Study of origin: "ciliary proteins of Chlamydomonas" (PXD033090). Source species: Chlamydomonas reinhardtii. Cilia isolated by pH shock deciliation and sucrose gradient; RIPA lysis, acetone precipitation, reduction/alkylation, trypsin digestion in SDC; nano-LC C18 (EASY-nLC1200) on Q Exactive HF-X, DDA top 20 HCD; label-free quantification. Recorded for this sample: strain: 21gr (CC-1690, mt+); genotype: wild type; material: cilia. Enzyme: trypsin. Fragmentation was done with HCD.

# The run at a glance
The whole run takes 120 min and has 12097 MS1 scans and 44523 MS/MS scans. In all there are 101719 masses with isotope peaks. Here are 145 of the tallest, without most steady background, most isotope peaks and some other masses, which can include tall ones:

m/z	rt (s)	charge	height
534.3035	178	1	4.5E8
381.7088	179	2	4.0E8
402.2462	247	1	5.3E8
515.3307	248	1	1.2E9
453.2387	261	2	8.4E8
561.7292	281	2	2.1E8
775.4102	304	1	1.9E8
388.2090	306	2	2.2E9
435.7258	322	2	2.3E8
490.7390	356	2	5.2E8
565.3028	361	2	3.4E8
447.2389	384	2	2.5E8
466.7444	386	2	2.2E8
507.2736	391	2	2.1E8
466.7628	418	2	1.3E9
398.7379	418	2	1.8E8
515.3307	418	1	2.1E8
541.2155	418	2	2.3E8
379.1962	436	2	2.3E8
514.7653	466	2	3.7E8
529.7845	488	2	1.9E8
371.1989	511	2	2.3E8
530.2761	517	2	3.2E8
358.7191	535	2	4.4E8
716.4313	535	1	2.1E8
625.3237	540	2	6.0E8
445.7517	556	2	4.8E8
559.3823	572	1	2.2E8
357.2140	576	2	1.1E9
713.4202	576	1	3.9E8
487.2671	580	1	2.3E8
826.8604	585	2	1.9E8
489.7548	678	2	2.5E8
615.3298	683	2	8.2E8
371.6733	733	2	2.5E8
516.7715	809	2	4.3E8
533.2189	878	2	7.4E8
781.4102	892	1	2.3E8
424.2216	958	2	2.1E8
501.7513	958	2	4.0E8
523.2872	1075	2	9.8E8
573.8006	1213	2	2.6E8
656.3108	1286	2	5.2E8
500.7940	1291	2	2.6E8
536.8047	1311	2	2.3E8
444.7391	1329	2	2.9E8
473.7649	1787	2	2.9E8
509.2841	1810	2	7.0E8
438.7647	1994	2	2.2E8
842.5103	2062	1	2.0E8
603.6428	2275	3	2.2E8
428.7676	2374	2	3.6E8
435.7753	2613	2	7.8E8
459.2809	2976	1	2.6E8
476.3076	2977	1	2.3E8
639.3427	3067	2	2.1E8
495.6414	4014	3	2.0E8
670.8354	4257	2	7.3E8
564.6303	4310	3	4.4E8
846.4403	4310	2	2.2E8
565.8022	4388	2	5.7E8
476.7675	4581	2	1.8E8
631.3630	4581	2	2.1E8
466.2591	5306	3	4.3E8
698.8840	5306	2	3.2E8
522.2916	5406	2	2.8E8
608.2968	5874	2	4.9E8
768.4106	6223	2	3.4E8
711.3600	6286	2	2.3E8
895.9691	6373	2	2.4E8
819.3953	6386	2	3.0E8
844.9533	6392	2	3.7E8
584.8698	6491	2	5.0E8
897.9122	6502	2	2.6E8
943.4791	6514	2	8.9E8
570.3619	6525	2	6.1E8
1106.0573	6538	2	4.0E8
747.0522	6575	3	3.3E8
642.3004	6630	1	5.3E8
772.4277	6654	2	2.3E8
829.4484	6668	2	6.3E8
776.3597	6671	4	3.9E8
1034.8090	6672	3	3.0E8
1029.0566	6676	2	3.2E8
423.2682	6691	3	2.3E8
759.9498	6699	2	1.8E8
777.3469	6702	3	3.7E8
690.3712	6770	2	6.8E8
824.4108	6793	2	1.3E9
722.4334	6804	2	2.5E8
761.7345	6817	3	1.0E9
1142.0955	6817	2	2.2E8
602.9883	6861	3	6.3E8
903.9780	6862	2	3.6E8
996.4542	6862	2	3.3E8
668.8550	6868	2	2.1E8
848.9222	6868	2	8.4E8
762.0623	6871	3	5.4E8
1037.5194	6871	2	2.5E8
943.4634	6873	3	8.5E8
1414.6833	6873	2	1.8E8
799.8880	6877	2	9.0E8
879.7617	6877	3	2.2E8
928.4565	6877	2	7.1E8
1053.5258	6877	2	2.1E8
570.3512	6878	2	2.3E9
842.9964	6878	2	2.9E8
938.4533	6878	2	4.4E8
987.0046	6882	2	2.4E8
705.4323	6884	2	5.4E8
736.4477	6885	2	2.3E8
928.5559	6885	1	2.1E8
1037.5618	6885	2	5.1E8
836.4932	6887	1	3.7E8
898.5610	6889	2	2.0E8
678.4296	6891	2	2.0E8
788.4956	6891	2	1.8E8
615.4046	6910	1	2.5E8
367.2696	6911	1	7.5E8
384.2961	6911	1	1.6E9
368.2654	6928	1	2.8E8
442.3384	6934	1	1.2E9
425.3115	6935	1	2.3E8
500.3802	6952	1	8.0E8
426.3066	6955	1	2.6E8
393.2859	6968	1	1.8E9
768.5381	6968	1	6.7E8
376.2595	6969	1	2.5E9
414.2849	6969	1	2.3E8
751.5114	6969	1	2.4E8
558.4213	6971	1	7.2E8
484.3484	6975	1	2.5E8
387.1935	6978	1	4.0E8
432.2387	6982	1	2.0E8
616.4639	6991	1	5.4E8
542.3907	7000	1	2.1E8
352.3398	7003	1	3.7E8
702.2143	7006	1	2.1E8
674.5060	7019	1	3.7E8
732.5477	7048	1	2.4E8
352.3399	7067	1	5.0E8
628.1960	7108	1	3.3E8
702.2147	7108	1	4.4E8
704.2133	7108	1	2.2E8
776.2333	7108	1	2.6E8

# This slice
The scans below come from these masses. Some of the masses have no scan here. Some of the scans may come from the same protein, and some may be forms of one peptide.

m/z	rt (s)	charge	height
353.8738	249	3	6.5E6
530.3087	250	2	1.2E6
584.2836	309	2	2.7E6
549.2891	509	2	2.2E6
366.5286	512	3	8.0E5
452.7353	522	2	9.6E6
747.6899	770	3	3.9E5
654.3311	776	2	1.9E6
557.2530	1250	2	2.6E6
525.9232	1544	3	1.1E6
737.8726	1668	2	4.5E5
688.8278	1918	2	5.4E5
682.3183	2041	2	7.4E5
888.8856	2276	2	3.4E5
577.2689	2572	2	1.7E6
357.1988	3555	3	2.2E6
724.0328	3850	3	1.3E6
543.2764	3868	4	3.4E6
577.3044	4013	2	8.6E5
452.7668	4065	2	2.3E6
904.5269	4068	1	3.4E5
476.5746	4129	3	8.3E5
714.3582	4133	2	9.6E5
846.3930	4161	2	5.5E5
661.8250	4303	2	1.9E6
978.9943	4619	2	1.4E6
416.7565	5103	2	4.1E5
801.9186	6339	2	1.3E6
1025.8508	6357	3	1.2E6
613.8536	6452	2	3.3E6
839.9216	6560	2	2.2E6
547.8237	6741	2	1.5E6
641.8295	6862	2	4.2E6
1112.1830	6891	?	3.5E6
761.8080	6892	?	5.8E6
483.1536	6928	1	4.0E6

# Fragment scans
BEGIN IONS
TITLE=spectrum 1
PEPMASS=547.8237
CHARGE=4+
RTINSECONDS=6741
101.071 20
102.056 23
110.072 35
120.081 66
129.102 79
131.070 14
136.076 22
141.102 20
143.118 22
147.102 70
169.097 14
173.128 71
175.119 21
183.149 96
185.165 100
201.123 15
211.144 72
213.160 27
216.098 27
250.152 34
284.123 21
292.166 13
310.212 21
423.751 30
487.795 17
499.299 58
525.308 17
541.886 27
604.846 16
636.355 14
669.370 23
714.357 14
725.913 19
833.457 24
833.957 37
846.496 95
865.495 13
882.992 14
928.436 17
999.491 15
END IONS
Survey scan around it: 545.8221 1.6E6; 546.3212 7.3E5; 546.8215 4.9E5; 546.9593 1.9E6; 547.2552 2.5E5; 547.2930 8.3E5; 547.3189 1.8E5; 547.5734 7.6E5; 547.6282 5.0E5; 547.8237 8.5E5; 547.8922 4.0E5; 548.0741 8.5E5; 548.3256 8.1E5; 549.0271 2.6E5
Fragment matches: 101.071 (imm. Q) | 102.056 (imm. E) | 110.072 (imm. H) | 136.076 (imm. Y) | 175.119 (y1) | 183.149 (internal-PL-CO) | 185.165 (a2) | 211.144 (internal-PL) | 213.160 (b2) | 216.098 (internal-SQ) | 250.152 (y4^2) | 292.166 (internal-YK) | 310.212 (b3) | 423.751 (y7^2) | 487.795 (y8^2) | 499.299 (y4) | 604.846 (y10^2) | 636.355 (y5) | 669.370 (y11^2) | 725.913 (y12^2) | 833.457 (y14^2) | 833.957 (y14^2 isotope) | 846.496 (y7) | 882.992 (y15^2)
Best match: LVPLVSQIEAYKPLHPQVR selected as M+1 (secure, 99%)
Protein: Cyclic nucleotide-binding domain-containing protein (CHLRE_02g093850v5, A0A2K3E1G8)

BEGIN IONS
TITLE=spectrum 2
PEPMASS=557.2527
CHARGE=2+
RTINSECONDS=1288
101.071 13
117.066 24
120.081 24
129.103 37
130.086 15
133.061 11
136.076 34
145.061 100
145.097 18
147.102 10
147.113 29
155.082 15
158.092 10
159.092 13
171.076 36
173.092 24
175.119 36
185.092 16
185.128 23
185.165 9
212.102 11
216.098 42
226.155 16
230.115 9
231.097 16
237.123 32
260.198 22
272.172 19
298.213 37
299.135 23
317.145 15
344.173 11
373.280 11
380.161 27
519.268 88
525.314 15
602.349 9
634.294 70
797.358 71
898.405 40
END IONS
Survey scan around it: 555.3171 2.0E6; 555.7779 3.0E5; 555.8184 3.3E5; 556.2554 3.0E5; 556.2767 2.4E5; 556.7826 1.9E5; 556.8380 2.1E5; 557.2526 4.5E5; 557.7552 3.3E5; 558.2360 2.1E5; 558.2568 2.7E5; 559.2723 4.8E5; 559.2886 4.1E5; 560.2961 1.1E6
Fragment matches: 117.066 (a2) | 136.076 (imm. Y) | 145.061 (b2) | 145.097 (internal-AT-CO) | 155.082 (internal-AT-H2O) | 158.092 (y1-NH3) | 159.092 (imm. W) | 173.092 (internal-AT) | 175.119 (y1) | 212.102 (internal-GAT-H2O) | 216.098 (b3) | 230.115 (internal-GAT) | 299.135 (b4-H2O) | 317.145 (b4) | 344.173 (y2-NH3) | 519.268 (y4) | 634.294 (y5) | 797.358 (y6) | 898.405 (y7)
Best match: SGATYDGTWR (secure, 99%)
Protein: Radial spoke protein 10 (CHLRE_16g690450v5, A0A2K3CU78)

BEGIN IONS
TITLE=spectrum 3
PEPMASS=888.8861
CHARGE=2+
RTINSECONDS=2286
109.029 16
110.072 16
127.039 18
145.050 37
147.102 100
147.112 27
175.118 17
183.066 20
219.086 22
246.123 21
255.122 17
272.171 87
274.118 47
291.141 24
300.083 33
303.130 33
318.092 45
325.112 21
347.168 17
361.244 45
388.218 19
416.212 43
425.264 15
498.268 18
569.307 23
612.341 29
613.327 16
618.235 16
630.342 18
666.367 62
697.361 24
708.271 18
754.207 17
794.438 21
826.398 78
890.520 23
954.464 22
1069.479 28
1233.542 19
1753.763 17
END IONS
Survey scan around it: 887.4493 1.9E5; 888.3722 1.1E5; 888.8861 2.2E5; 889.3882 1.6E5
Fragment matches: 110.072 (imm. H) | 175.118 (y1) | 300.083 (b3-H2O) | 318.092 (b3) | 425.264 (y3) | 569.307 (y5) | 666.367 (y6) | 708.271 (b6) | 794.438 (y7) | 954.464 (y8) | 1069.479 (y9)
Best match: DSDLNYDC[Carbamidomethyl]QPGSHLR (secure, 99%)
Protein: Uncharacterized protein (CHLRE_14g616700v5, A0A2K3CXM6)

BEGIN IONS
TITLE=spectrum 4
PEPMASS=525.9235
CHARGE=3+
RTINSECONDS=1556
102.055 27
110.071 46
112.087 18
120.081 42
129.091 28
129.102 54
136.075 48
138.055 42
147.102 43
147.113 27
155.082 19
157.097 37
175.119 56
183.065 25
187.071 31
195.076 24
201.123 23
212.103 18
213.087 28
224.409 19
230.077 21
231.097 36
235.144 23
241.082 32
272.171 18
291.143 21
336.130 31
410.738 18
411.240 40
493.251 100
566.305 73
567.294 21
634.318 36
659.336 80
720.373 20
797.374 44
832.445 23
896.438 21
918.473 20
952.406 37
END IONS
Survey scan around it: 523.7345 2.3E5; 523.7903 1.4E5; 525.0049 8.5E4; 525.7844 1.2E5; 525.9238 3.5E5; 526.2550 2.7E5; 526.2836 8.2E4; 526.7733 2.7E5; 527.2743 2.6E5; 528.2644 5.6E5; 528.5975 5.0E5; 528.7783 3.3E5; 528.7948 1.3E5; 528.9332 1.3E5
Fragment matches: 102.055 (a1) | 112.087 (imm. R-NH3) | 120.081 (imm. F) | 175.119 (y1) | 231.097 (a2) | 241.082 (b2-H2O) | 493.251 (y5) | 566.305 (y12^2) | 659.336 (y14^2) | 720.373 (y8) | 918.473 (y10) | 952.406 (b10-H2O)
Best match: EEGEGRPTGGLGGGFR (probable, 90%)
Protein: Uncharacterized protein (CHLRE_16g688050v5, A0A2K3CUK8)

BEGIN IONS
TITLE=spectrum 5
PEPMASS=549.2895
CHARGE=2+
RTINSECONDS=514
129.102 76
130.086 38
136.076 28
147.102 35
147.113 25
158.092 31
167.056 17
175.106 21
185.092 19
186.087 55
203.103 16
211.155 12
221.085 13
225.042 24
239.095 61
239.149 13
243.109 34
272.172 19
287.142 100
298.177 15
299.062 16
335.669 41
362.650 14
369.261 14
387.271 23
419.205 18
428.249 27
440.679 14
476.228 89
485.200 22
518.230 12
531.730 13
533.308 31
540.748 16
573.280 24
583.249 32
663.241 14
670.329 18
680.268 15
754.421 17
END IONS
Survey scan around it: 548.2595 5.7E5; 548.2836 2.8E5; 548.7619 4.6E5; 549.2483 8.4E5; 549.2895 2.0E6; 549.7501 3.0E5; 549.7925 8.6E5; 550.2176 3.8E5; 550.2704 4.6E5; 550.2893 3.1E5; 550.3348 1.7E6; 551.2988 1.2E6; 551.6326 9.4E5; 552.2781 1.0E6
Fragment matches: 129.102 (y1-H2O) | 130.086 (y1-NH3) | 147.113 (y1) | 287.142 (b5^2) | 335.669 (b6^2) | 419.205 (b3) | 428.249 (y4) | 476.228 (b4) | 573.280 (b5) | 670.329 (b6)
Best match: RFDGPPPPSK (secure, 99%)
Protein: Uncharacterized protein (CHLRE_16g688050v5, A0A2K3CUK8)

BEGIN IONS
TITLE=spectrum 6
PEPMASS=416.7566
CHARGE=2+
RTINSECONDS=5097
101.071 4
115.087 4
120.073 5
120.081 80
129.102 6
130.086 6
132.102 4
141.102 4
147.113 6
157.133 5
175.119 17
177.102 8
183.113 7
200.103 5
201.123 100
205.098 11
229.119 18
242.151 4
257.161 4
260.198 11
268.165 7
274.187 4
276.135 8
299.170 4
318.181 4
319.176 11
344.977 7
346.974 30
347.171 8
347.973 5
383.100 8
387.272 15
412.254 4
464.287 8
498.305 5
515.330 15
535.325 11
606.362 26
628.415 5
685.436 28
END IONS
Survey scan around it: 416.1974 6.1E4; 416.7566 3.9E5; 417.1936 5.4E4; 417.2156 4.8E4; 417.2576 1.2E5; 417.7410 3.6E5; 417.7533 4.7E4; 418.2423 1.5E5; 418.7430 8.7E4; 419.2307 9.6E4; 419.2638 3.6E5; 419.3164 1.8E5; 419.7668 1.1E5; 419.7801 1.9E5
Fragment matches: 101.071 (imm. Q) | 120.081 (imm. F) | 175.119 (y1) | 177.102 (a2) | 205.098 (b2) | 257.161 (y2-NH3) | 274.187 (y2) | 299.170 (internal-GLQ) | 318.181 (b3) | 387.272 (y3) | 412.254 (internal-GLQL) | 498.305 (y4-NH3) | 515.330 (y4) | 628.415 (y5) | 685.436 (y6)
Best match: FGLQLVR (secure, 99%)
Protein: Cyclic nucleotide-binding domain-containing protein (CHLRE_02g093850v5, A0A2K3E1G8)

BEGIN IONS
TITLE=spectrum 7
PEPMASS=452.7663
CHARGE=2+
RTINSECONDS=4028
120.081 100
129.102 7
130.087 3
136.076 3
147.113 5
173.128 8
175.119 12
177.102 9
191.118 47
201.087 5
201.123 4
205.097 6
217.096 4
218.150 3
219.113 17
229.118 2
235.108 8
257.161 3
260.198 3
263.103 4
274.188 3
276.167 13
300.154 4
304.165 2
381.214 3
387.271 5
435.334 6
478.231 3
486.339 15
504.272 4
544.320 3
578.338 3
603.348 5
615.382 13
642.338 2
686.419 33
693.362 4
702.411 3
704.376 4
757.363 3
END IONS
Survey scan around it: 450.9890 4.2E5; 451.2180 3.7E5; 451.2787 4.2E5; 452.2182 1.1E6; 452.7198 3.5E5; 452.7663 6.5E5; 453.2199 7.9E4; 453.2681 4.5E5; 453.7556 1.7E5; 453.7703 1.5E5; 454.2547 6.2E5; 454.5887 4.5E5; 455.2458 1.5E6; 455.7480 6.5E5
Fragment matches: 120.081 (imm. F) | 175.119 (y1) | 191.118 (a2) | 201.087 (internal-AE) | 201.123 (internal-EV-CO) | 219.113 (b2) | 229.118 (internal-EV) | 257.161 (y2-NH3) | 274.188 (y2) | 300.154 (internal-AEV) | 387.271 (y3) | 486.339 (y4) | 615.382 (y5) | 686.419 (y6)
Best match: AFAEVLVR (secure, 99%)
Protein: Radial spoke protein 10 (CHLRE_16g690450v5, A0A2K3CU78)

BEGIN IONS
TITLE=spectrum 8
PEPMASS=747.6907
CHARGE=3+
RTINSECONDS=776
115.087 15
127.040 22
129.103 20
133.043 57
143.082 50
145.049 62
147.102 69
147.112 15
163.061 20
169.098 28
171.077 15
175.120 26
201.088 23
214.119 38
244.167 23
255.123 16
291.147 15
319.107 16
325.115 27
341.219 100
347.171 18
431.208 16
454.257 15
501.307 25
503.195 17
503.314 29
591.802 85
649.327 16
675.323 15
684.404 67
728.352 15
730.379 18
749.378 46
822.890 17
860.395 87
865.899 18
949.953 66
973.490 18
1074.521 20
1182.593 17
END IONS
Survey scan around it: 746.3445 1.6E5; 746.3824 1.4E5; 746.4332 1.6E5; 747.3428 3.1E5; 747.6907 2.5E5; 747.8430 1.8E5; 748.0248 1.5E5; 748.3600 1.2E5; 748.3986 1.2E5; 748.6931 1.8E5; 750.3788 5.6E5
Fragment matches: 115.087 (a2) | 143.082 (b2) | 175.120 (y1) | 214.119 (b3) | 591.802 (y13^2) | 649.327 (y14^2) | 728.352 (y16^2) | 865.899 (y19^2) | 949.953 (y21^2) | 1182.593 (y13)
Best match: AAAEPASTSSAN[Deamidated]GSGPGGAAAERPR (probable, 90%)
Protein: Uncharacterized protein (CHLRE_16g688050v5, A0A2K3CUK8)

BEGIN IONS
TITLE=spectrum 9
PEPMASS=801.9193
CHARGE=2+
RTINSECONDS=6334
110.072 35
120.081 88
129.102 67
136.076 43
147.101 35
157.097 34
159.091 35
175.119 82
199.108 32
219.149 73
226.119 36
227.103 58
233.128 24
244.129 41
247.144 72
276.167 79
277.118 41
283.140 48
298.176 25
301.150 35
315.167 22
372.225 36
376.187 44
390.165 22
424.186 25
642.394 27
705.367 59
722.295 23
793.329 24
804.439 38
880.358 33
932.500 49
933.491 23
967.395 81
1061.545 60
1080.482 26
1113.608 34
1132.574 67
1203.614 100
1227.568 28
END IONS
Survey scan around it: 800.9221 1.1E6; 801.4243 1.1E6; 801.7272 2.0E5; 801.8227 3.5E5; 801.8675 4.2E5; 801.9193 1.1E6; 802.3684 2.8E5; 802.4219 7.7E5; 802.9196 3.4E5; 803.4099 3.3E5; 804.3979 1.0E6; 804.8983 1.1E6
Fragment matches: 129.102 (a2) | 157.097 (b2) | 159.091 (imm. W) | 175.119 (y1) | 226.119 (b3-H2O) | 244.129 (b3) | 283.140 (b4-H2O) | 301.150 (b4) | 315.167 (internal-QVS) | 705.367 (y6) | 804.439 (y7) | 932.500 (y8) | 1061.545 (y9) | 1132.574 (y10) | 1203.614 (y11)
Best match: GVSGVAAEQVSGSLWR (secure, 99%)
Protein: Cyclic nucleotide-binding domain-containing protein (CHLRE_02g093850v5, A0A2K3E1G8)

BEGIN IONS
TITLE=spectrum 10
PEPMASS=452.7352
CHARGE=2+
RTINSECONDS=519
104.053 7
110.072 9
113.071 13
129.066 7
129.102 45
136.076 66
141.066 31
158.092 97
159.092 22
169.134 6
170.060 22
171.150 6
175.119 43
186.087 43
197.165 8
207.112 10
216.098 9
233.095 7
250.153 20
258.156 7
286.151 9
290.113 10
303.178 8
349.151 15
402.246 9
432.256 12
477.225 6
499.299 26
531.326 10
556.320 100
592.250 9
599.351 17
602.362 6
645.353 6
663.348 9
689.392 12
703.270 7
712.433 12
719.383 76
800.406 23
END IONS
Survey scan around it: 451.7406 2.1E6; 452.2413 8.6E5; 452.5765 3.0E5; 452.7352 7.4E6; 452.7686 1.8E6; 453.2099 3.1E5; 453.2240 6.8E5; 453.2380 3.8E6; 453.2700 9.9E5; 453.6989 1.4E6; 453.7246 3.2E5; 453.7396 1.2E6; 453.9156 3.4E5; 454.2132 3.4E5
Fragment matches: 136.076 (imm. Y) | 158.092 (a2) | 175.119 (y1) | 186.087 (b2) | 250.153 (y4^2) | 286.151 (y2-NH3) | 303.178 (y2) | 349.151 (b3) | 402.246 (y3) | 499.299 (y4) | 556.320 (y5) | 719.383 (y6)
Best match: NAYGPVQR (secure, 99%)
Protein: Radial spoke protein 10 (CHLRE_16g690450v5, A0A2K3CU78)

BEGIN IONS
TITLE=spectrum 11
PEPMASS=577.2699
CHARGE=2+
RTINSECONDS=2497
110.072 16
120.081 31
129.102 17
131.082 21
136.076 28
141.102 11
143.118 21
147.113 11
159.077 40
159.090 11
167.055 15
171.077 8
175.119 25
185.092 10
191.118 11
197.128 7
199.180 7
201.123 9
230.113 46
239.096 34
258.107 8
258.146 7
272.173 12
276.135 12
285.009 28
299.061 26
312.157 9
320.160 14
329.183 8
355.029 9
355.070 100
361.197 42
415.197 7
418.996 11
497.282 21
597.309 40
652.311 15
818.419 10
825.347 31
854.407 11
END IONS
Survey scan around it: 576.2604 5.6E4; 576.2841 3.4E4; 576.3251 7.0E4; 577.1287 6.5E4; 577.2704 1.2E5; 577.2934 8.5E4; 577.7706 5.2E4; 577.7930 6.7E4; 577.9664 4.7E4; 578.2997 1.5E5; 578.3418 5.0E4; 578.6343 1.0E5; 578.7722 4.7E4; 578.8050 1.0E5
Fragment matches: 131.082 (a2) | 136.076 (imm. Y) | 159.077 (b2) | 159.090 (imm. W) | 175.119 (y1) | 230.113 (b3) | 329.183 (b4) | 361.197 (y2) | 825.347 (y6)
Best match: SAAVYEGDWR (secure, 99%)
Protein: Radial spoke protein 10 (CHLRE_16g690450v5, A0A2K3CU78)

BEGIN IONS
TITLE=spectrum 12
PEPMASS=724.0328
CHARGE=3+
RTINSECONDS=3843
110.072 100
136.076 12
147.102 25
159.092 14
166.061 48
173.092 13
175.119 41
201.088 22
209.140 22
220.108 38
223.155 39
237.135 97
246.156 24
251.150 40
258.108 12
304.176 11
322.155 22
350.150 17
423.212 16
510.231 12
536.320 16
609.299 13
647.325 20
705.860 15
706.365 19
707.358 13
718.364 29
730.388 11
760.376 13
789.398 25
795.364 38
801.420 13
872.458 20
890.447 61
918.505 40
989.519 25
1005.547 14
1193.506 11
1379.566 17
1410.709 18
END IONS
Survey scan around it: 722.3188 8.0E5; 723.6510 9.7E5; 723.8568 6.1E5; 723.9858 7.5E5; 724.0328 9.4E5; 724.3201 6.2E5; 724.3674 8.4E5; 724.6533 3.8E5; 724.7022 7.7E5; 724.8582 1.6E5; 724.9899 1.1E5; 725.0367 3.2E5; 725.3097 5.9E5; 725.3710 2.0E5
Fragment matches: 110.072 (imm. H) | 175.119 (y1) | 223.155 (a2) | 251.150 (b2) | 304.176 (b3-H2O) | 536.320 (y4) | 705.860 (y14^2) | 706.365 (y14^2 isotope) | 760.376 (b7) | 918.505 (y8) | 1005.547 (y9) | 1410.709 (y14)
Best match: HLATEHAPGGGHSPVADLTFR (probable, 90%)
Protein: Radial spoke protein 10 (CHLRE_16g690450v5, A0A2K3CU78)
Likely co-fragmented peptide: AEADAVTAAGGWATR/2 at m/z 723.85, with 201.088 (b2) | 647.325 (y6) | 718.364 (y7) | 789.398 (y8) | 890.447 (y9) | 989.519 (y10)

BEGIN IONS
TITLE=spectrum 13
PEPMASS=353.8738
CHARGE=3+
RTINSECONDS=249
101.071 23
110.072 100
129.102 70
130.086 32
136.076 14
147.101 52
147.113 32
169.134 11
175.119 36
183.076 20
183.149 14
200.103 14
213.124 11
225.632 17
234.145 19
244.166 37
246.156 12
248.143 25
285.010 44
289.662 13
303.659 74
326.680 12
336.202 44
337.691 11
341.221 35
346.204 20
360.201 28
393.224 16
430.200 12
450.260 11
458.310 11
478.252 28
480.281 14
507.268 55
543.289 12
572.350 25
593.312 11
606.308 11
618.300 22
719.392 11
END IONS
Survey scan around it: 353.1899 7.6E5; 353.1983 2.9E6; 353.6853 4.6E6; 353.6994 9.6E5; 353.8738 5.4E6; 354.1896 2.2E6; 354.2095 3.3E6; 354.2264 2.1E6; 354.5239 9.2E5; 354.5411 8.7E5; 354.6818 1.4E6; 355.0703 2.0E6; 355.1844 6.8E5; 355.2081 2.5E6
Fragment matches: 101.071 (imm. Q) | 110.072 (imm. H) | 129.102 (y1-H2O) | 130.086 (y1-NH3) | 147.113 (y1) | 244.166 (y2) | 303.659 (b5^2) | 341.221 (y3) | 360.201 (b6^2) | 450.260 (a4) | 478.252 (b4) | 606.308 (b5) | 719.392 (b6)
Best match: RPSHQLPPK (secure, 99%)
Protein: Radial spoke protein 10 (CHLRE_16g690450v5, A0A2K3CU78)

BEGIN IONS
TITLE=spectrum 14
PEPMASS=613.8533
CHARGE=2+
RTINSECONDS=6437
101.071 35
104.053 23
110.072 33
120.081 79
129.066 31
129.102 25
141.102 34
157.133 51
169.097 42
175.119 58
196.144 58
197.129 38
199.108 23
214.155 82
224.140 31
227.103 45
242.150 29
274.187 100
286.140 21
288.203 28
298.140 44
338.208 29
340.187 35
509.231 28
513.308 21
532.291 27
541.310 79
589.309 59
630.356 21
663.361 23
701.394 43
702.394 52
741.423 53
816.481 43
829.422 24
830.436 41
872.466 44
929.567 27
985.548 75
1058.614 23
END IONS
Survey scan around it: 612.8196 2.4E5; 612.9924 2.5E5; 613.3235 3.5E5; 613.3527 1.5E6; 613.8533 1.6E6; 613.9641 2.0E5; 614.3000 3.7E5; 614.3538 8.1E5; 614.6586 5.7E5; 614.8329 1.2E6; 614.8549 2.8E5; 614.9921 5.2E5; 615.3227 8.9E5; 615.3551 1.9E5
Fragment matches: 101.071 (a1) | 104.053 (imm. M) | 175.119 (y1) | 214.155 (a2) | 224.140 (b2-H2O) | 242.150 (b2) | 338.208 (b3-NH3) | 541.310 (y5) | 741.423 (y7) | 872.466 (y8) | 985.548 (y9)
Best match: QILMSLPTAPR (secure, 99%)
Protein: Uncharacterized protein (CHLRE_16g688050v5, A0A2K3CUK8)
Likely co-fragmented peptide: APELLLGPPYR/2 at m/z 613.35, with 169.097 (b2) | 298.140 (b3) | 532.291 (y4) | 589.309 (y5) | 702.394 (y6)

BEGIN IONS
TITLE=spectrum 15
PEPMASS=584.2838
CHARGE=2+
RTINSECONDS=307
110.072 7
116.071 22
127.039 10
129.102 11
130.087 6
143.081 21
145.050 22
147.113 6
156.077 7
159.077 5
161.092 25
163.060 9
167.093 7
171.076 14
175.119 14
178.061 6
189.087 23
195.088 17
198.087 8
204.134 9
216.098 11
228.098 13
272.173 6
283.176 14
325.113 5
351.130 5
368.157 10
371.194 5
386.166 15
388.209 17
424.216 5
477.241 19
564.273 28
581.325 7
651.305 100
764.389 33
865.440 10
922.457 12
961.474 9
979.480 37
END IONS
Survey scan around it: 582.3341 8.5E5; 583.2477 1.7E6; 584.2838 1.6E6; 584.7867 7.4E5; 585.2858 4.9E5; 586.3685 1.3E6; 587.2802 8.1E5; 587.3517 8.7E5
Fragment matches: 159.077 (internal-TG) | 161.092 (a2) | 171.076 (b2-H2O) | 175.119 (y1) | 189.087 (b2) | 198.087 (internal-TGG-H2O) | 216.098 (internal-TGG) | 228.098 (b3-H2O) | 386.166 (b5-H2O) | 424.216 (y9-H2O^2) | 477.241 (y5) | 564.273 (y6) | 651.305 (y7) | 764.389 (y8) | 865.440 (y9) | 922.457 (y10) | 961.474 (y11-H2O) | 979.480 (y11)
Best match: STGGTISSGGSTR (secure, 99%)
Protein: Uncharacterized protein (CHLRE_07g324350v5, A0A2K3DJ93)

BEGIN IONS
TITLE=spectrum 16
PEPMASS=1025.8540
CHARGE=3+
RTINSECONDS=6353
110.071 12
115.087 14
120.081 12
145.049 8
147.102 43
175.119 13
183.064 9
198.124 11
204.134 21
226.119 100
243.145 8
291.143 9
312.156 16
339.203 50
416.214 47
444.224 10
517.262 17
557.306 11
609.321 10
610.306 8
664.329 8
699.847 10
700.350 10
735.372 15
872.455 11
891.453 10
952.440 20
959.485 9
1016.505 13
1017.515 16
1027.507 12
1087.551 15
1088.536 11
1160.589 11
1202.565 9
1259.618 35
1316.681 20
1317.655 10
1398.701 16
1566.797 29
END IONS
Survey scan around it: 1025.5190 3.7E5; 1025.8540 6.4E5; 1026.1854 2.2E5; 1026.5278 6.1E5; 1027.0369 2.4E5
Fragment matches: 110.071 (imm. H) | 120.081 (imm. F) | 175.119 (y1) | 312.156 (internal-PVD) | 339.203 (internal-PQL) | 444.224 (b4) | 557.306 (b5) | 699.847 (y15^2) | 700.350 (y15^2 isotope) | 735.372 (y16^2) | 872.455 (y9) | 959.485 (y10) | 1016.505 (y11) | 1017.515 (y22^2) | 1087.551 (y12) | 1088.536 (y24^2) | 1202.565 (y13) | 1259.618 (y28^2) | 1398.701 (y15) | 1566.797 (y17)
Best match: FAPQLPSSAAATHSAAPAPVDAGSGAAAAEVQR selected as M+1 (probable, 90%)
Protein: Cyclic nucleotide-binding domain-containing protein (CHLRE_02g093850v5, A0A2K3E1G8)

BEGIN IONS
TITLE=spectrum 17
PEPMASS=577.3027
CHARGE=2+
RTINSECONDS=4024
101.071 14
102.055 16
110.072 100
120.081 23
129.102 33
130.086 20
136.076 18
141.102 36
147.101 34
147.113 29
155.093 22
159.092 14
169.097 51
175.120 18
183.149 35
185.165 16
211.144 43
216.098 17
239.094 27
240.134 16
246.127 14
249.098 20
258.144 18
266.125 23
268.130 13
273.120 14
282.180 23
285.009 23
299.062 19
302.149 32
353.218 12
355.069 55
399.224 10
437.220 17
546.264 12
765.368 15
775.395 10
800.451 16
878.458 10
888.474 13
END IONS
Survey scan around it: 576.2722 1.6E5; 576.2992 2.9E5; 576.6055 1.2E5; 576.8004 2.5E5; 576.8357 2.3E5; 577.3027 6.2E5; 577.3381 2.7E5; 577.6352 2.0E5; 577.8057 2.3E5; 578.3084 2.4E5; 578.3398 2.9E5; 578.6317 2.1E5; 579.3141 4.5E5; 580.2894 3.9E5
Fragment matches: 101.071 (imm. Q) | 102.055 (imm. E) | 110.072 (imm. H) | 129.102 (y1-H2O) | 130.086 (y1-NH3) | 147.113 (y1) | 159.092 (imm. W) | 249.098 (b2-NH3) | 258.144 (y2-H2O) | 266.125 (b2) | 765.368 (b6) | 775.395 (y6) | 878.458 (b7) | 888.474 (y7)
Best match: HQLWEALEK (secure, 99%)
Protein: Uncharacterized protein (CHLRE_07g324350v5, A0A2K3DJ93)

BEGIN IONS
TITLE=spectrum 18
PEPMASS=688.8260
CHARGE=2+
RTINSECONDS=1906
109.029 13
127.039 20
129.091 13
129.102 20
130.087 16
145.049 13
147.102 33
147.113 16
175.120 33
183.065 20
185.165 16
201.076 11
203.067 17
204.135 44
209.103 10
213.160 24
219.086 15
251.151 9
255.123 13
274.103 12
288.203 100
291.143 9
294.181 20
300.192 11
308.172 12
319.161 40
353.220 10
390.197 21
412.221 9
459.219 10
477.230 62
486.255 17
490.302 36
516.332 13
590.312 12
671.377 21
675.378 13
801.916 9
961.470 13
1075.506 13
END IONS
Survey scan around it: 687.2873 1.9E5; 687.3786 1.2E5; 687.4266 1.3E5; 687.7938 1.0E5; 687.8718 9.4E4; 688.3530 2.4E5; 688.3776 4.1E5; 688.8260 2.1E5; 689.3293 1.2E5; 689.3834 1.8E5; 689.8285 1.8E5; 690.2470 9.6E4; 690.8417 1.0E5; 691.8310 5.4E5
Fragment matches: 129.102 (y1-H2O) | 130.087 (y1-NH3) | 147.113 (y1) | 203.067 (b2) | 294.181 (y2) | 490.302 (y4) | 675.378 (y6) | 961.470 (y9) | 1075.506 (y10)
Best match: SDVNGNDANPVFK (secure, 99%)
Protein: Glutathione peroxidase-like peroxiredoxin GPX5 (GPX5, O22448)

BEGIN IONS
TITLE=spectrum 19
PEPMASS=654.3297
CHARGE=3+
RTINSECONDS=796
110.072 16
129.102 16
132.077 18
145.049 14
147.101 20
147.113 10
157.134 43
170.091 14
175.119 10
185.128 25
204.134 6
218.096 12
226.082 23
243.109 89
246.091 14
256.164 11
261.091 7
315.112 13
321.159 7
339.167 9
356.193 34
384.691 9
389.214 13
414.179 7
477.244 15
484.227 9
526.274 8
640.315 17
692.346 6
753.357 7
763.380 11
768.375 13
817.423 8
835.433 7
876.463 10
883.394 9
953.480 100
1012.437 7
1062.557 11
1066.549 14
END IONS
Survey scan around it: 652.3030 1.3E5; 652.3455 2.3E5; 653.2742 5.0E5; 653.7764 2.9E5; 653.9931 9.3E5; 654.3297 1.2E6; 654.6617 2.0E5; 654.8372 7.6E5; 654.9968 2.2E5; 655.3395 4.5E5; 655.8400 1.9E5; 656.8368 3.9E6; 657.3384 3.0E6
Fragment matches: 110.072 (imm. H) | 129.102 (y1-H2O) | 147.113 (y1) | 157.134 (a2) | 185.128 (b2) | 204.134 (y2) | 243.109 (internal-GAGG) | 256.164 (b3) | 384.691 (y10^2) | 389.214 (y5) | 526.274 (y6) | 640.315 (y8) | 753.357 (y17^2) | 768.375 (y10) | 817.423 (b9-H2O) | 835.433 (b9) | 883.394 (y11) | 1012.437 (y12)
Best match: ALAAQHAATLEDGAGGHGAGGK selected as M+1 (secure, 99%)
Protein: Cyclic nucleotide-binding domain-containing protein (CHLRE_02g093850v5, A0A2K3E1G8)

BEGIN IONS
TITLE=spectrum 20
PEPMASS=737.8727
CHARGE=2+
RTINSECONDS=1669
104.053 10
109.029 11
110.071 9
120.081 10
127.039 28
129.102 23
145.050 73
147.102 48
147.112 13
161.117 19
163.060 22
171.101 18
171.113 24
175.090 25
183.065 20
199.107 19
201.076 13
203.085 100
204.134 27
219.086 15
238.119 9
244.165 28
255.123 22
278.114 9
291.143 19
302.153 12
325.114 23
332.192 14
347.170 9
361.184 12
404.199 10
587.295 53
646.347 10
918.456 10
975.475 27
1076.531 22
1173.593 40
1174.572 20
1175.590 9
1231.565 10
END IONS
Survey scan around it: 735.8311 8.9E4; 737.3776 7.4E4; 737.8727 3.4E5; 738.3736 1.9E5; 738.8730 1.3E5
Fragment matches: 104.053 (imm. M) | 129.102 (y1-H2O) | 147.112 (y1) | 171.113 (internal-AV) | 175.090 (a2) | 199.107 (internal-PT) | 203.085 (b2) | 204.134 (y2) | 302.153 (b3) | 332.192 (y3) | 587.295 (y12^2) | 646.347 (y6) | 918.456 (y9) | 975.475 (y10) | 1076.531 (y11) | 1173.593 (y12)
Best match: MAVPTGGSQSNIQGK (secure, 99%)
Protein: Uncharacterized protein (CHLRE_02g077850v5, A0A2K3E0A7)

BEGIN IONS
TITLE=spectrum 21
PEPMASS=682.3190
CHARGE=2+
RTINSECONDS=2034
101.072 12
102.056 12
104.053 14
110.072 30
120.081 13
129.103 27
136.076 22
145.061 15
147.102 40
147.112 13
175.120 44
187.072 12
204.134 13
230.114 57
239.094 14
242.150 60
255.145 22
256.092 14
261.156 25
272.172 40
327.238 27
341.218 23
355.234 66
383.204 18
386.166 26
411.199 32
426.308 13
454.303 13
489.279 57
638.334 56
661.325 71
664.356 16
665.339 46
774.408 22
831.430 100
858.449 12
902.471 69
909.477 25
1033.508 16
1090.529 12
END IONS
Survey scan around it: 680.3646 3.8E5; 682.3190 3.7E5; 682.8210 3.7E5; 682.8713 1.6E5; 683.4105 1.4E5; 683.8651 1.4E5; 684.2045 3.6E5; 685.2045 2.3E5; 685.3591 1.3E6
Fragment matches: 102.056 (imm. E) | 104.053 (imm. M) | 145.061 (b2) | 175.120 (y1) | 242.150 (internal-AGI) | 256.092 (b3-H2O) | 489.279 (y5) | 661.325 (y7) | 774.408 (y8) | 831.430 (y9) | 902.471 (y10) | 1033.508 (y11) | 1090.529 (y12)
Best match: GSEGMAGIGDSGAVR (secure, 99%)
Protein: Cyclic nucleotide-binding domain-containing protein (CHLRE_02g093850v5, A0A2K3E1G8)

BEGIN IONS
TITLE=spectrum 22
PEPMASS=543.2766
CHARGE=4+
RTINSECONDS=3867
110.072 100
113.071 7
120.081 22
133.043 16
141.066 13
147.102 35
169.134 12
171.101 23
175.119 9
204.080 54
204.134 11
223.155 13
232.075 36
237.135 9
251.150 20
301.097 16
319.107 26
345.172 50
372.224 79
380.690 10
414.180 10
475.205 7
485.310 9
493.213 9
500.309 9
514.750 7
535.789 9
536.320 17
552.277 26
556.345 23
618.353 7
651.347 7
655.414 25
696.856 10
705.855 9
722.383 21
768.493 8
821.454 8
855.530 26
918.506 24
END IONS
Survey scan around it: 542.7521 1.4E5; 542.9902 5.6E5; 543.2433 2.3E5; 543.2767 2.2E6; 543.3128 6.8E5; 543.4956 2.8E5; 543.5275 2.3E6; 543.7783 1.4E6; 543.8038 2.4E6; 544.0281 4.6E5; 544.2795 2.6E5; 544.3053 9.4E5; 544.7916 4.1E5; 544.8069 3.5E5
Same neutral mass as scan 12, in a different charge state and at about the same time. The peaks in common include that scan's b2, y1, y4, y8 and y14^2.
Fragment matches: 110.072 (imm. H) | 120.081 (imm. F) | 175.119 (y1) | 223.155 (a2) | 251.150 (b2) | 345.172 (b6^2) | 380.690 (b7^2) | 493.213 (internal-PGGGHS) | 514.750 (b11^2) | 536.320 (y4) | 552.277 (b5) | 651.347 (y5) | 696.856 (y14-H2O^2) | 705.855 (y14^2) | 722.383 (y6) | 821.454 (y7) | 918.506 (y8)
Best match: HLATEHAPGGGHSPVADLTFR (secure, 99%)
Protein: Radial spoke protein 10 (CHLRE_16g690450v5, A0A2K3CU78)

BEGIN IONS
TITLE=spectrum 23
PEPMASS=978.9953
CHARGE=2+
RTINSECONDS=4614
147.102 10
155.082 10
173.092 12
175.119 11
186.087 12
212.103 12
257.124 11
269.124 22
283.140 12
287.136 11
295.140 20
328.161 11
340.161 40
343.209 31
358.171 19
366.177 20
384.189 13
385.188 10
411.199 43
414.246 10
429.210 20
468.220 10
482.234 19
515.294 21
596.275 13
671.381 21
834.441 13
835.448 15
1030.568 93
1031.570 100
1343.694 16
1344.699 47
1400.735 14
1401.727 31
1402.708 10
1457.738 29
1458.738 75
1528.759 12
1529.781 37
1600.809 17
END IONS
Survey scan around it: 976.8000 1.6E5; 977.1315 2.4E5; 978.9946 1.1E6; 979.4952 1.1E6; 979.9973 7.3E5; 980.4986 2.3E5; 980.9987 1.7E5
Fragment matches: 155.082 (internal-GP) | 173.092 (internal-AT) | 175.119 (y1) | 186.087 (b3) | 212.103 (internal-GGP) | 257.124 (internal-AAGG) | 269.124 (b4-H2O) | 283.140 (internal-AGGP) | 287.136 (b4) | 340.161 (b5-H2O) | 343.209 (y3) | 358.171 (b5) | 411.199 (b6-H2O) | 414.246 (y4) | 429.210 (b6) | 482.234 (b7-H2O) | 515.294 (y5) | 596.275 (b9-H2O) | 671.381 (y7) | 834.441 (y8) | 1030.568 (y10) | 1031.570 (y10 isotope) | 1343.694 (y13) | 1400.735 (y14) | 1457.738 (y15) | 1528.759 (y16)
Best match: GGATAAAGGPTDPVYGVTAPAR (secure, 99%)
Protein: Radial spoke protein 10 (CHLRE_16g690450v5, A0A2K3CU78)

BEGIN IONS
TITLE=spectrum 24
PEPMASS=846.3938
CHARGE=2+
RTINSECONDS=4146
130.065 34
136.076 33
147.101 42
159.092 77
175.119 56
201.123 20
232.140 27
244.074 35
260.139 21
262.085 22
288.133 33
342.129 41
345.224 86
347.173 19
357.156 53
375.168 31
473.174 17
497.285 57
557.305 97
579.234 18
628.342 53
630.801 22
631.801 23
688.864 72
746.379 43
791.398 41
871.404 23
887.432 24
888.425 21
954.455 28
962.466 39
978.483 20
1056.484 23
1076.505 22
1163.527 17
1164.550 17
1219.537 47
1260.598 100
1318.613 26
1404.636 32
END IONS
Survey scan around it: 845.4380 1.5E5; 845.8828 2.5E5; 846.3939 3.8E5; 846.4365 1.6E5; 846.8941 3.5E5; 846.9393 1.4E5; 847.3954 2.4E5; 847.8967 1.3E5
Fragment matches: 136.076 (imm. Y) | 159.092 (imm. W) | 175.119 (y1) | 232.140 (y2) | 260.139 (a2) | 288.133 (b2) | 345.224 (y3) | 557.305 (y5) | 628.342 (y6) | 630.801 (y12^2) | 791.398 (y7) | 887.432 (y8-H2O) | 888.425 (y8-NH3) | 962.466 (y9) | 1076.505 (y10) | 1163.527 (y11) | 1260.598 (y12) | 1404.636 (y14)
Best match: WTGSPSNGNYAPDLGR (secure, 98%)
Protein: Uncharacterized protein (CHLRE_02g077850v5, A0A2K3E0A7)

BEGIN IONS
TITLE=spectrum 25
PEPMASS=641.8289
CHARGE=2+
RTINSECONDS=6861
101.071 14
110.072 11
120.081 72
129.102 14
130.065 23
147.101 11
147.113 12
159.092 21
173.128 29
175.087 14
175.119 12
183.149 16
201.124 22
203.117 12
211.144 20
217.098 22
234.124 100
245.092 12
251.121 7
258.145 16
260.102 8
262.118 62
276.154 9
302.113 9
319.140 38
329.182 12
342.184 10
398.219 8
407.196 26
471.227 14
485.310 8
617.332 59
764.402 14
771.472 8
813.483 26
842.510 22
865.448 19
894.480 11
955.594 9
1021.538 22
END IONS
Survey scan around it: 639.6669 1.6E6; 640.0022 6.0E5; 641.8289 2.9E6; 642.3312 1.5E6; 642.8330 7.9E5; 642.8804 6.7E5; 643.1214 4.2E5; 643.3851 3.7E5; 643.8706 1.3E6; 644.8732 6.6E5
Fragment matches: 120.081 (imm. F) | 129.102 (y1-H2O) | 147.113 (y1) | 173.128 (internal-VT-CO) | 183.149 (internal-PI-CO) | 201.124 (internal-VT) | 211.144 (internal-PI) | 234.124 (a2) | 245.092 (b2-NH3) | 258.145 (y2-H2O) | 262.118 (b2) | 276.154 (y2) | 302.113 (b3-NH3) | 319.140 (b3) | 342.184 (internal-PIM) | 407.196 (y3) | 471.227 (internal-PIME) | 617.332 (y5) | 764.402 (y6) | 865.448 (y7) | 1021.538 (y9)
Best match: NFGVTFPIMEK (secure, 99%)
Protein: Glutathione peroxidase-like peroxiredoxin GPX5 (GPX5, O22448)

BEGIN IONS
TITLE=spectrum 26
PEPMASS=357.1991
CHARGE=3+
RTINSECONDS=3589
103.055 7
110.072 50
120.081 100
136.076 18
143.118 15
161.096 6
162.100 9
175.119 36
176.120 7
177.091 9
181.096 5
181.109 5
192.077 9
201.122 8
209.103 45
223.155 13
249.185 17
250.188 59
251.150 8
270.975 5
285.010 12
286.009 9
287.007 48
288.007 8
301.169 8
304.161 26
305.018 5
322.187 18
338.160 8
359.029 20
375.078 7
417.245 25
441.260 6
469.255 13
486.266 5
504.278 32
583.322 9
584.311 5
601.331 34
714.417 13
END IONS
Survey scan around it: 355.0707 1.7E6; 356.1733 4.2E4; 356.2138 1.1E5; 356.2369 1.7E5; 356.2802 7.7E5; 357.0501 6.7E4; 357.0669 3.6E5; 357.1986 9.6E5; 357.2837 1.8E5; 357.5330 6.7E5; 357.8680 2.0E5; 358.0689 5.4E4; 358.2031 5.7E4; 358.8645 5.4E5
Fragment matches: 110.072 (imm. H) | 120.081 (imm. F) | 175.119 (y1) | 181.109 (internal-AH-CO) | 201.122 (internal-SL) | 209.103 (internal-AH) | 223.155 (internal-HL-CO) | 251.150 (internal-HL) | 301.169 (y5^2) | 304.161 (y2) | 322.187 (internal-AHL) | 338.160 (b3-H2O) | 417.245 (y3) | 441.260 (a4) | 469.255 (b4) | 486.266 (y4-H2O) | 504.278 (y4) | 583.322 (y5-H2O) | 601.331 (y5) | 714.417 (y6)
Best match: FAHLPSLER (secure, 99%)
Protein: Radial spoke protein 10 (CHLRE_16g690450v5, A0A2K3CU78)

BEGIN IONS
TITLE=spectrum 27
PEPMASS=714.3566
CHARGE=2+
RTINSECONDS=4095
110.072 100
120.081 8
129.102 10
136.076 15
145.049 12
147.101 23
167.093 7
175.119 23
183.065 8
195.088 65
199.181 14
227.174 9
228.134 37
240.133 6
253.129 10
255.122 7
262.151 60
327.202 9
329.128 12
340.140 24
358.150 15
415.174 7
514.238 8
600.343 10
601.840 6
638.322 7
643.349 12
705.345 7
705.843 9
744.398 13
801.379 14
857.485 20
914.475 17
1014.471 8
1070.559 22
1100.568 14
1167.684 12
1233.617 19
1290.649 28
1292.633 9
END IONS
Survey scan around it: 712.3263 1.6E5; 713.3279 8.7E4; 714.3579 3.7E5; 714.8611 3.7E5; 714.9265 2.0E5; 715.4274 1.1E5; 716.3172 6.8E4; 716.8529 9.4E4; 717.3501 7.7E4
Fragment matches: 110.072 (imm. H) | 136.076 (imm. Y) | 167.093 (a2) | 175.119 (y1) | 195.088 (b2) | 340.140 (b3-H2O) | 358.150 (b3) | 415.174 (b4) | 514.238 (b5) | 638.322 (y6) | 705.345 (precursor-H2O^2) | 705.843 (precursor-NH3^2) | 801.379 (y7) | 914.475 (y8) | 1070.559 (y10) | 1233.617 (y11) | 1290.649 (y12)
Best match: HGYGVLYYATGAR (secure, 99%)
Protein: Radial spoke protein 10 (CHLRE_16g690450v5, A0A2K3CU78)
Likely co-fragmented peptide: C[Carbamidomethyl]PAGWITPAAGTAR/2 at m/z 714.86, with 329.128 (b3) | 643.349 (y7) | 744.398 (y8) | 857.485 (y9)

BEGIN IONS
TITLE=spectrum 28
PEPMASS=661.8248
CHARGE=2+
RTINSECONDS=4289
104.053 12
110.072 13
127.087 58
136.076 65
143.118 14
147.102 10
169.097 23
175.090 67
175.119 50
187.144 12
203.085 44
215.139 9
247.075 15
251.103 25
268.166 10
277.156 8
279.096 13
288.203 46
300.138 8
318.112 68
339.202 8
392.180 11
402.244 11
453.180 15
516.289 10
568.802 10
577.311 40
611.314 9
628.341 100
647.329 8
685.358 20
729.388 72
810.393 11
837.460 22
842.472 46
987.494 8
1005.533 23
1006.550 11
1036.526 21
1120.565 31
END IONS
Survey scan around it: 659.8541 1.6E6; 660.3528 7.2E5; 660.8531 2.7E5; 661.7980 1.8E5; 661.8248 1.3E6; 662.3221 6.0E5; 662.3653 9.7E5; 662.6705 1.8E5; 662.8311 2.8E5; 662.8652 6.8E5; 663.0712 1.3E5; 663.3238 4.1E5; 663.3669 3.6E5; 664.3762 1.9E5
Fragment matches: 104.053 (imm. M) | 136.076 (imm. Y) | 175.090 (a2) | 175.119 (y1) | 187.144 (internal-LT-CO) | 203.085 (b2) | 215.139 (internal-LT) | 247.075 (internal-MD) | 251.103 (internal-DY-CO) | 277.156 (internal-YL) | 279.096 (internal-DY) | 318.112 (b3) | 392.180 (internal-DYL) | 402.244 (y3) | 611.314 (y5-NH3) | 628.341 (y5) | 729.388 (y6) | 842.472 (y7) | 1005.533 (y8) | 1120.565 (y9)
Best match: AMDYLTPEQVR (secure, 99%)
Protein: Radial spoke protein 10 (CHLRE_16g690450v5, A0A2K3CU78)

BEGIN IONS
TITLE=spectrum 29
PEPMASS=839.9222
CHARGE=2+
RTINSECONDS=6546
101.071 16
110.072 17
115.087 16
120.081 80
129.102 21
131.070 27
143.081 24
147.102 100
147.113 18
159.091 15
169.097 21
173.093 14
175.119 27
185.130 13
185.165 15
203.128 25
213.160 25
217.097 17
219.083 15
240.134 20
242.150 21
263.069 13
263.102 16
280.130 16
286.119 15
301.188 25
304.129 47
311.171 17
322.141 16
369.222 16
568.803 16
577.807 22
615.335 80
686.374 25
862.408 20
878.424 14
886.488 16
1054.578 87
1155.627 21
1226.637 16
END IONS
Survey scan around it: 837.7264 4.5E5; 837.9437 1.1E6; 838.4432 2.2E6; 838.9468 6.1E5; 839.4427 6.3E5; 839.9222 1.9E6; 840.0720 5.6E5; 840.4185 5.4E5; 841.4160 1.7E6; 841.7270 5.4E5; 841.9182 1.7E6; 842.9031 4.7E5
Fragment matches: 120.081 (imm. F) | 129.102 (y1-H2O) | 147.113 (y1) | 217.097 (b2-H2O) | 304.129 (b3-H2O) | 322.141 (b3) | 615.335 (y5) | 686.374 (y6) | 886.488 (y8) | 1054.578 (y10) | 1155.627 (y11)
Best match: FSSMATPASLAPEIEK (probable, 90%)
Protein: Glutathione peroxidase-like peroxiredoxin GPX5 (GPX5, O22448)

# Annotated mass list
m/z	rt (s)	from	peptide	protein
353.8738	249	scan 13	RPSHQLPPK	Radial spoke protein 10 (A0A2K3CU78)
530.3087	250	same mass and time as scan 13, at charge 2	RPSHQLPPK	Radial spoke protein 10 (A0A2K3CU78)
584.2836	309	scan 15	STGGTISSGGSTR	Uncharacterized protein (A0A2K3DJ93)
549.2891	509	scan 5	RFDGPPPPSK	Uncharacterized protein (A0A2K3CUK8)
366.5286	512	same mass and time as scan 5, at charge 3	RFDGPPPPSK	Uncharacterized protein (A0A2K3CUK8)
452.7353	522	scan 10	NAYGPVQR	Radial spoke protein 10 (A0A2K3CU78)
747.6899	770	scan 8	AAAEPASTSSAN[Deamidated]GSGPGGAAAERPR	Uncharacterized protein (A0A2K3CUK8)
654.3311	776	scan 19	ALAAQHAATLEDGAGGHGAGGK selected as M+1	Cyclic nucleotide-binding domain-containing protein (A0A2K3E1G8)
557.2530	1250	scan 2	SGATYDGTWR	Radial spoke protein 10 (A0A2K3CU78)
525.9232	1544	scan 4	EEGEGRPTGGLGGGFR	Uncharacterized protein (A0A2K3CUK8)
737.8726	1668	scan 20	MAVPTGGSQSNIQGK	Uncharacterized protein (A0A2K3E0A7)
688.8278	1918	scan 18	SDVNGNDANPVFK	GPX5
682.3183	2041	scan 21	GSEGMAGIGDSGAVR	Cyclic nucleotide-binding domain-containing protein (A0A2K3E1G8)
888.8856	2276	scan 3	DSDLNYDC[Carbamidomethyl]QPGSHLR	Uncharacterized protein (A0A2K3CXM6)
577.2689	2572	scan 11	SAAVYEGDWR	Radial spoke protein 10 (A0A2K3CU78)
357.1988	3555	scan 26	FAHLPSLER	Radial spoke protein 10 (A0A2K3CU78)
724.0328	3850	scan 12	HLATEHAPGGGHSPVADLTFR	Radial spoke protein 10 (A0A2K3CU78)
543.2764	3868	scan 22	HLATEHAPGGGHSPVADLTFR	Radial spoke protein 10 (A0A2K3CU78)
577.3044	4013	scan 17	HQLWEALEK	Uncharacterized protein (A0A2K3DJ93)
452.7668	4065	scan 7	AFAEVLVR	Radial spoke protein 10 (A0A2K3CU78)
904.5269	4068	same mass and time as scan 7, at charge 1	AFAEVLVR	Radial spoke protein 10 (A0A2K3CU78)
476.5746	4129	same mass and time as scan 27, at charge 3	HGYGVLYYATGAR	Radial spoke protein 10 (A0A2K3CU78)
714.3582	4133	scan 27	HGYGVLYYATGAR	Radial spoke protein 10 (A0A2K3CU78)
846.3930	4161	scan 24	WTGSPSNGNYAPDLGR	Uncharacterized protein (A0A2K3E0A7)
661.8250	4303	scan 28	AMDYLTPEQVR	Radial spoke protein 10 (A0A2K3CU78)
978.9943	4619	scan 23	GGATAAAGGPTDPVYGVTAPAR	Radial spoke protein 10 (A0A2K3CU78)
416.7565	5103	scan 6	FGLQLVR	Cyclic nucleotide-binding domain-containing protein (A0A2K3E1G8)
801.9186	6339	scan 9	GVSGVAAEQVSGSLWR	Cyclic nucleotide-binding domain-containing protein (A0A2K3E1G8)
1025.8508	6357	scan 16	FAPQLPSSAAATHSAAPAPVDAGSGAAAAEVQR selected as M+1	Cyclic nucleotide-binding domain-containing protein (A0A2K3E1G8)
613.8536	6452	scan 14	QILMSLPTAPR	Uncharacterized protein (A0A2K3CUK8)
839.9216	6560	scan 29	FSSMATPASLAPEIEK	GPX5
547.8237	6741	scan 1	LVPLVSQIEAYKPLHPQVR selected as M+1	Cyclic nucleotide-binding domain-containing protein (A0A2K3E1G8)
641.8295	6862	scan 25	NFGVTFPIMEK	GPX5
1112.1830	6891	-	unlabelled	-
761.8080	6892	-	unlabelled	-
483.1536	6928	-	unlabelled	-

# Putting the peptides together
- Scans 1, 6, 9, 16, 19 and 21: 6 peptides of Cyclic nucleotide-binding domain-containing protein (CHLRE_02g093850v5, A0A2K3E1G8). These scans cover residues 70-88, 217-232, 252-273, 891-897, 1493-1525 and 1650-1664 of its 2431 residues.
- Scans 2, 7, 10, 11, 12, 13, 22, 23, 26, 27 and 28: 10 peptides of Radial spoke protein 10 (CHLRE_16g690450v5, A0A2K3CU78). These scans cover residues 33-42, 103-112, 226-238, 328-336, 393-403, 407-435, 441-449, 530-551 and 588-595 of its 761 residues.
- Scans 4, 5, 8 and 14: 4 peptides of Uncharacterized protein (CHLRE_16g688050v5, A0A2K3CUK8). These scans cover residues 69-79, 84-99, 234-243 and 289-313 of its 503 residues.
- Scans 15 and 17: 2 peptides of Uncharacterized protein (CHLRE_07g324350v5, A0A2K3DJ93). These scans cover residues 173-185 and 396-404 of its 534 residues.
- Scans 18, 25 and 29: 3 peptides of Glutathione peroxidase-like peroxiredoxin GPX5 (GPX5, O22448). These scans cover residues 87-110 and 143-158 of its 162 residues.
- Scans 20 and 24: 2 peptides of Uncharacterized protein (CHLRE_02g077850v5, A0A2K3E0A7). These scans cover residues 672-687 and 716-730 of its 783 residues.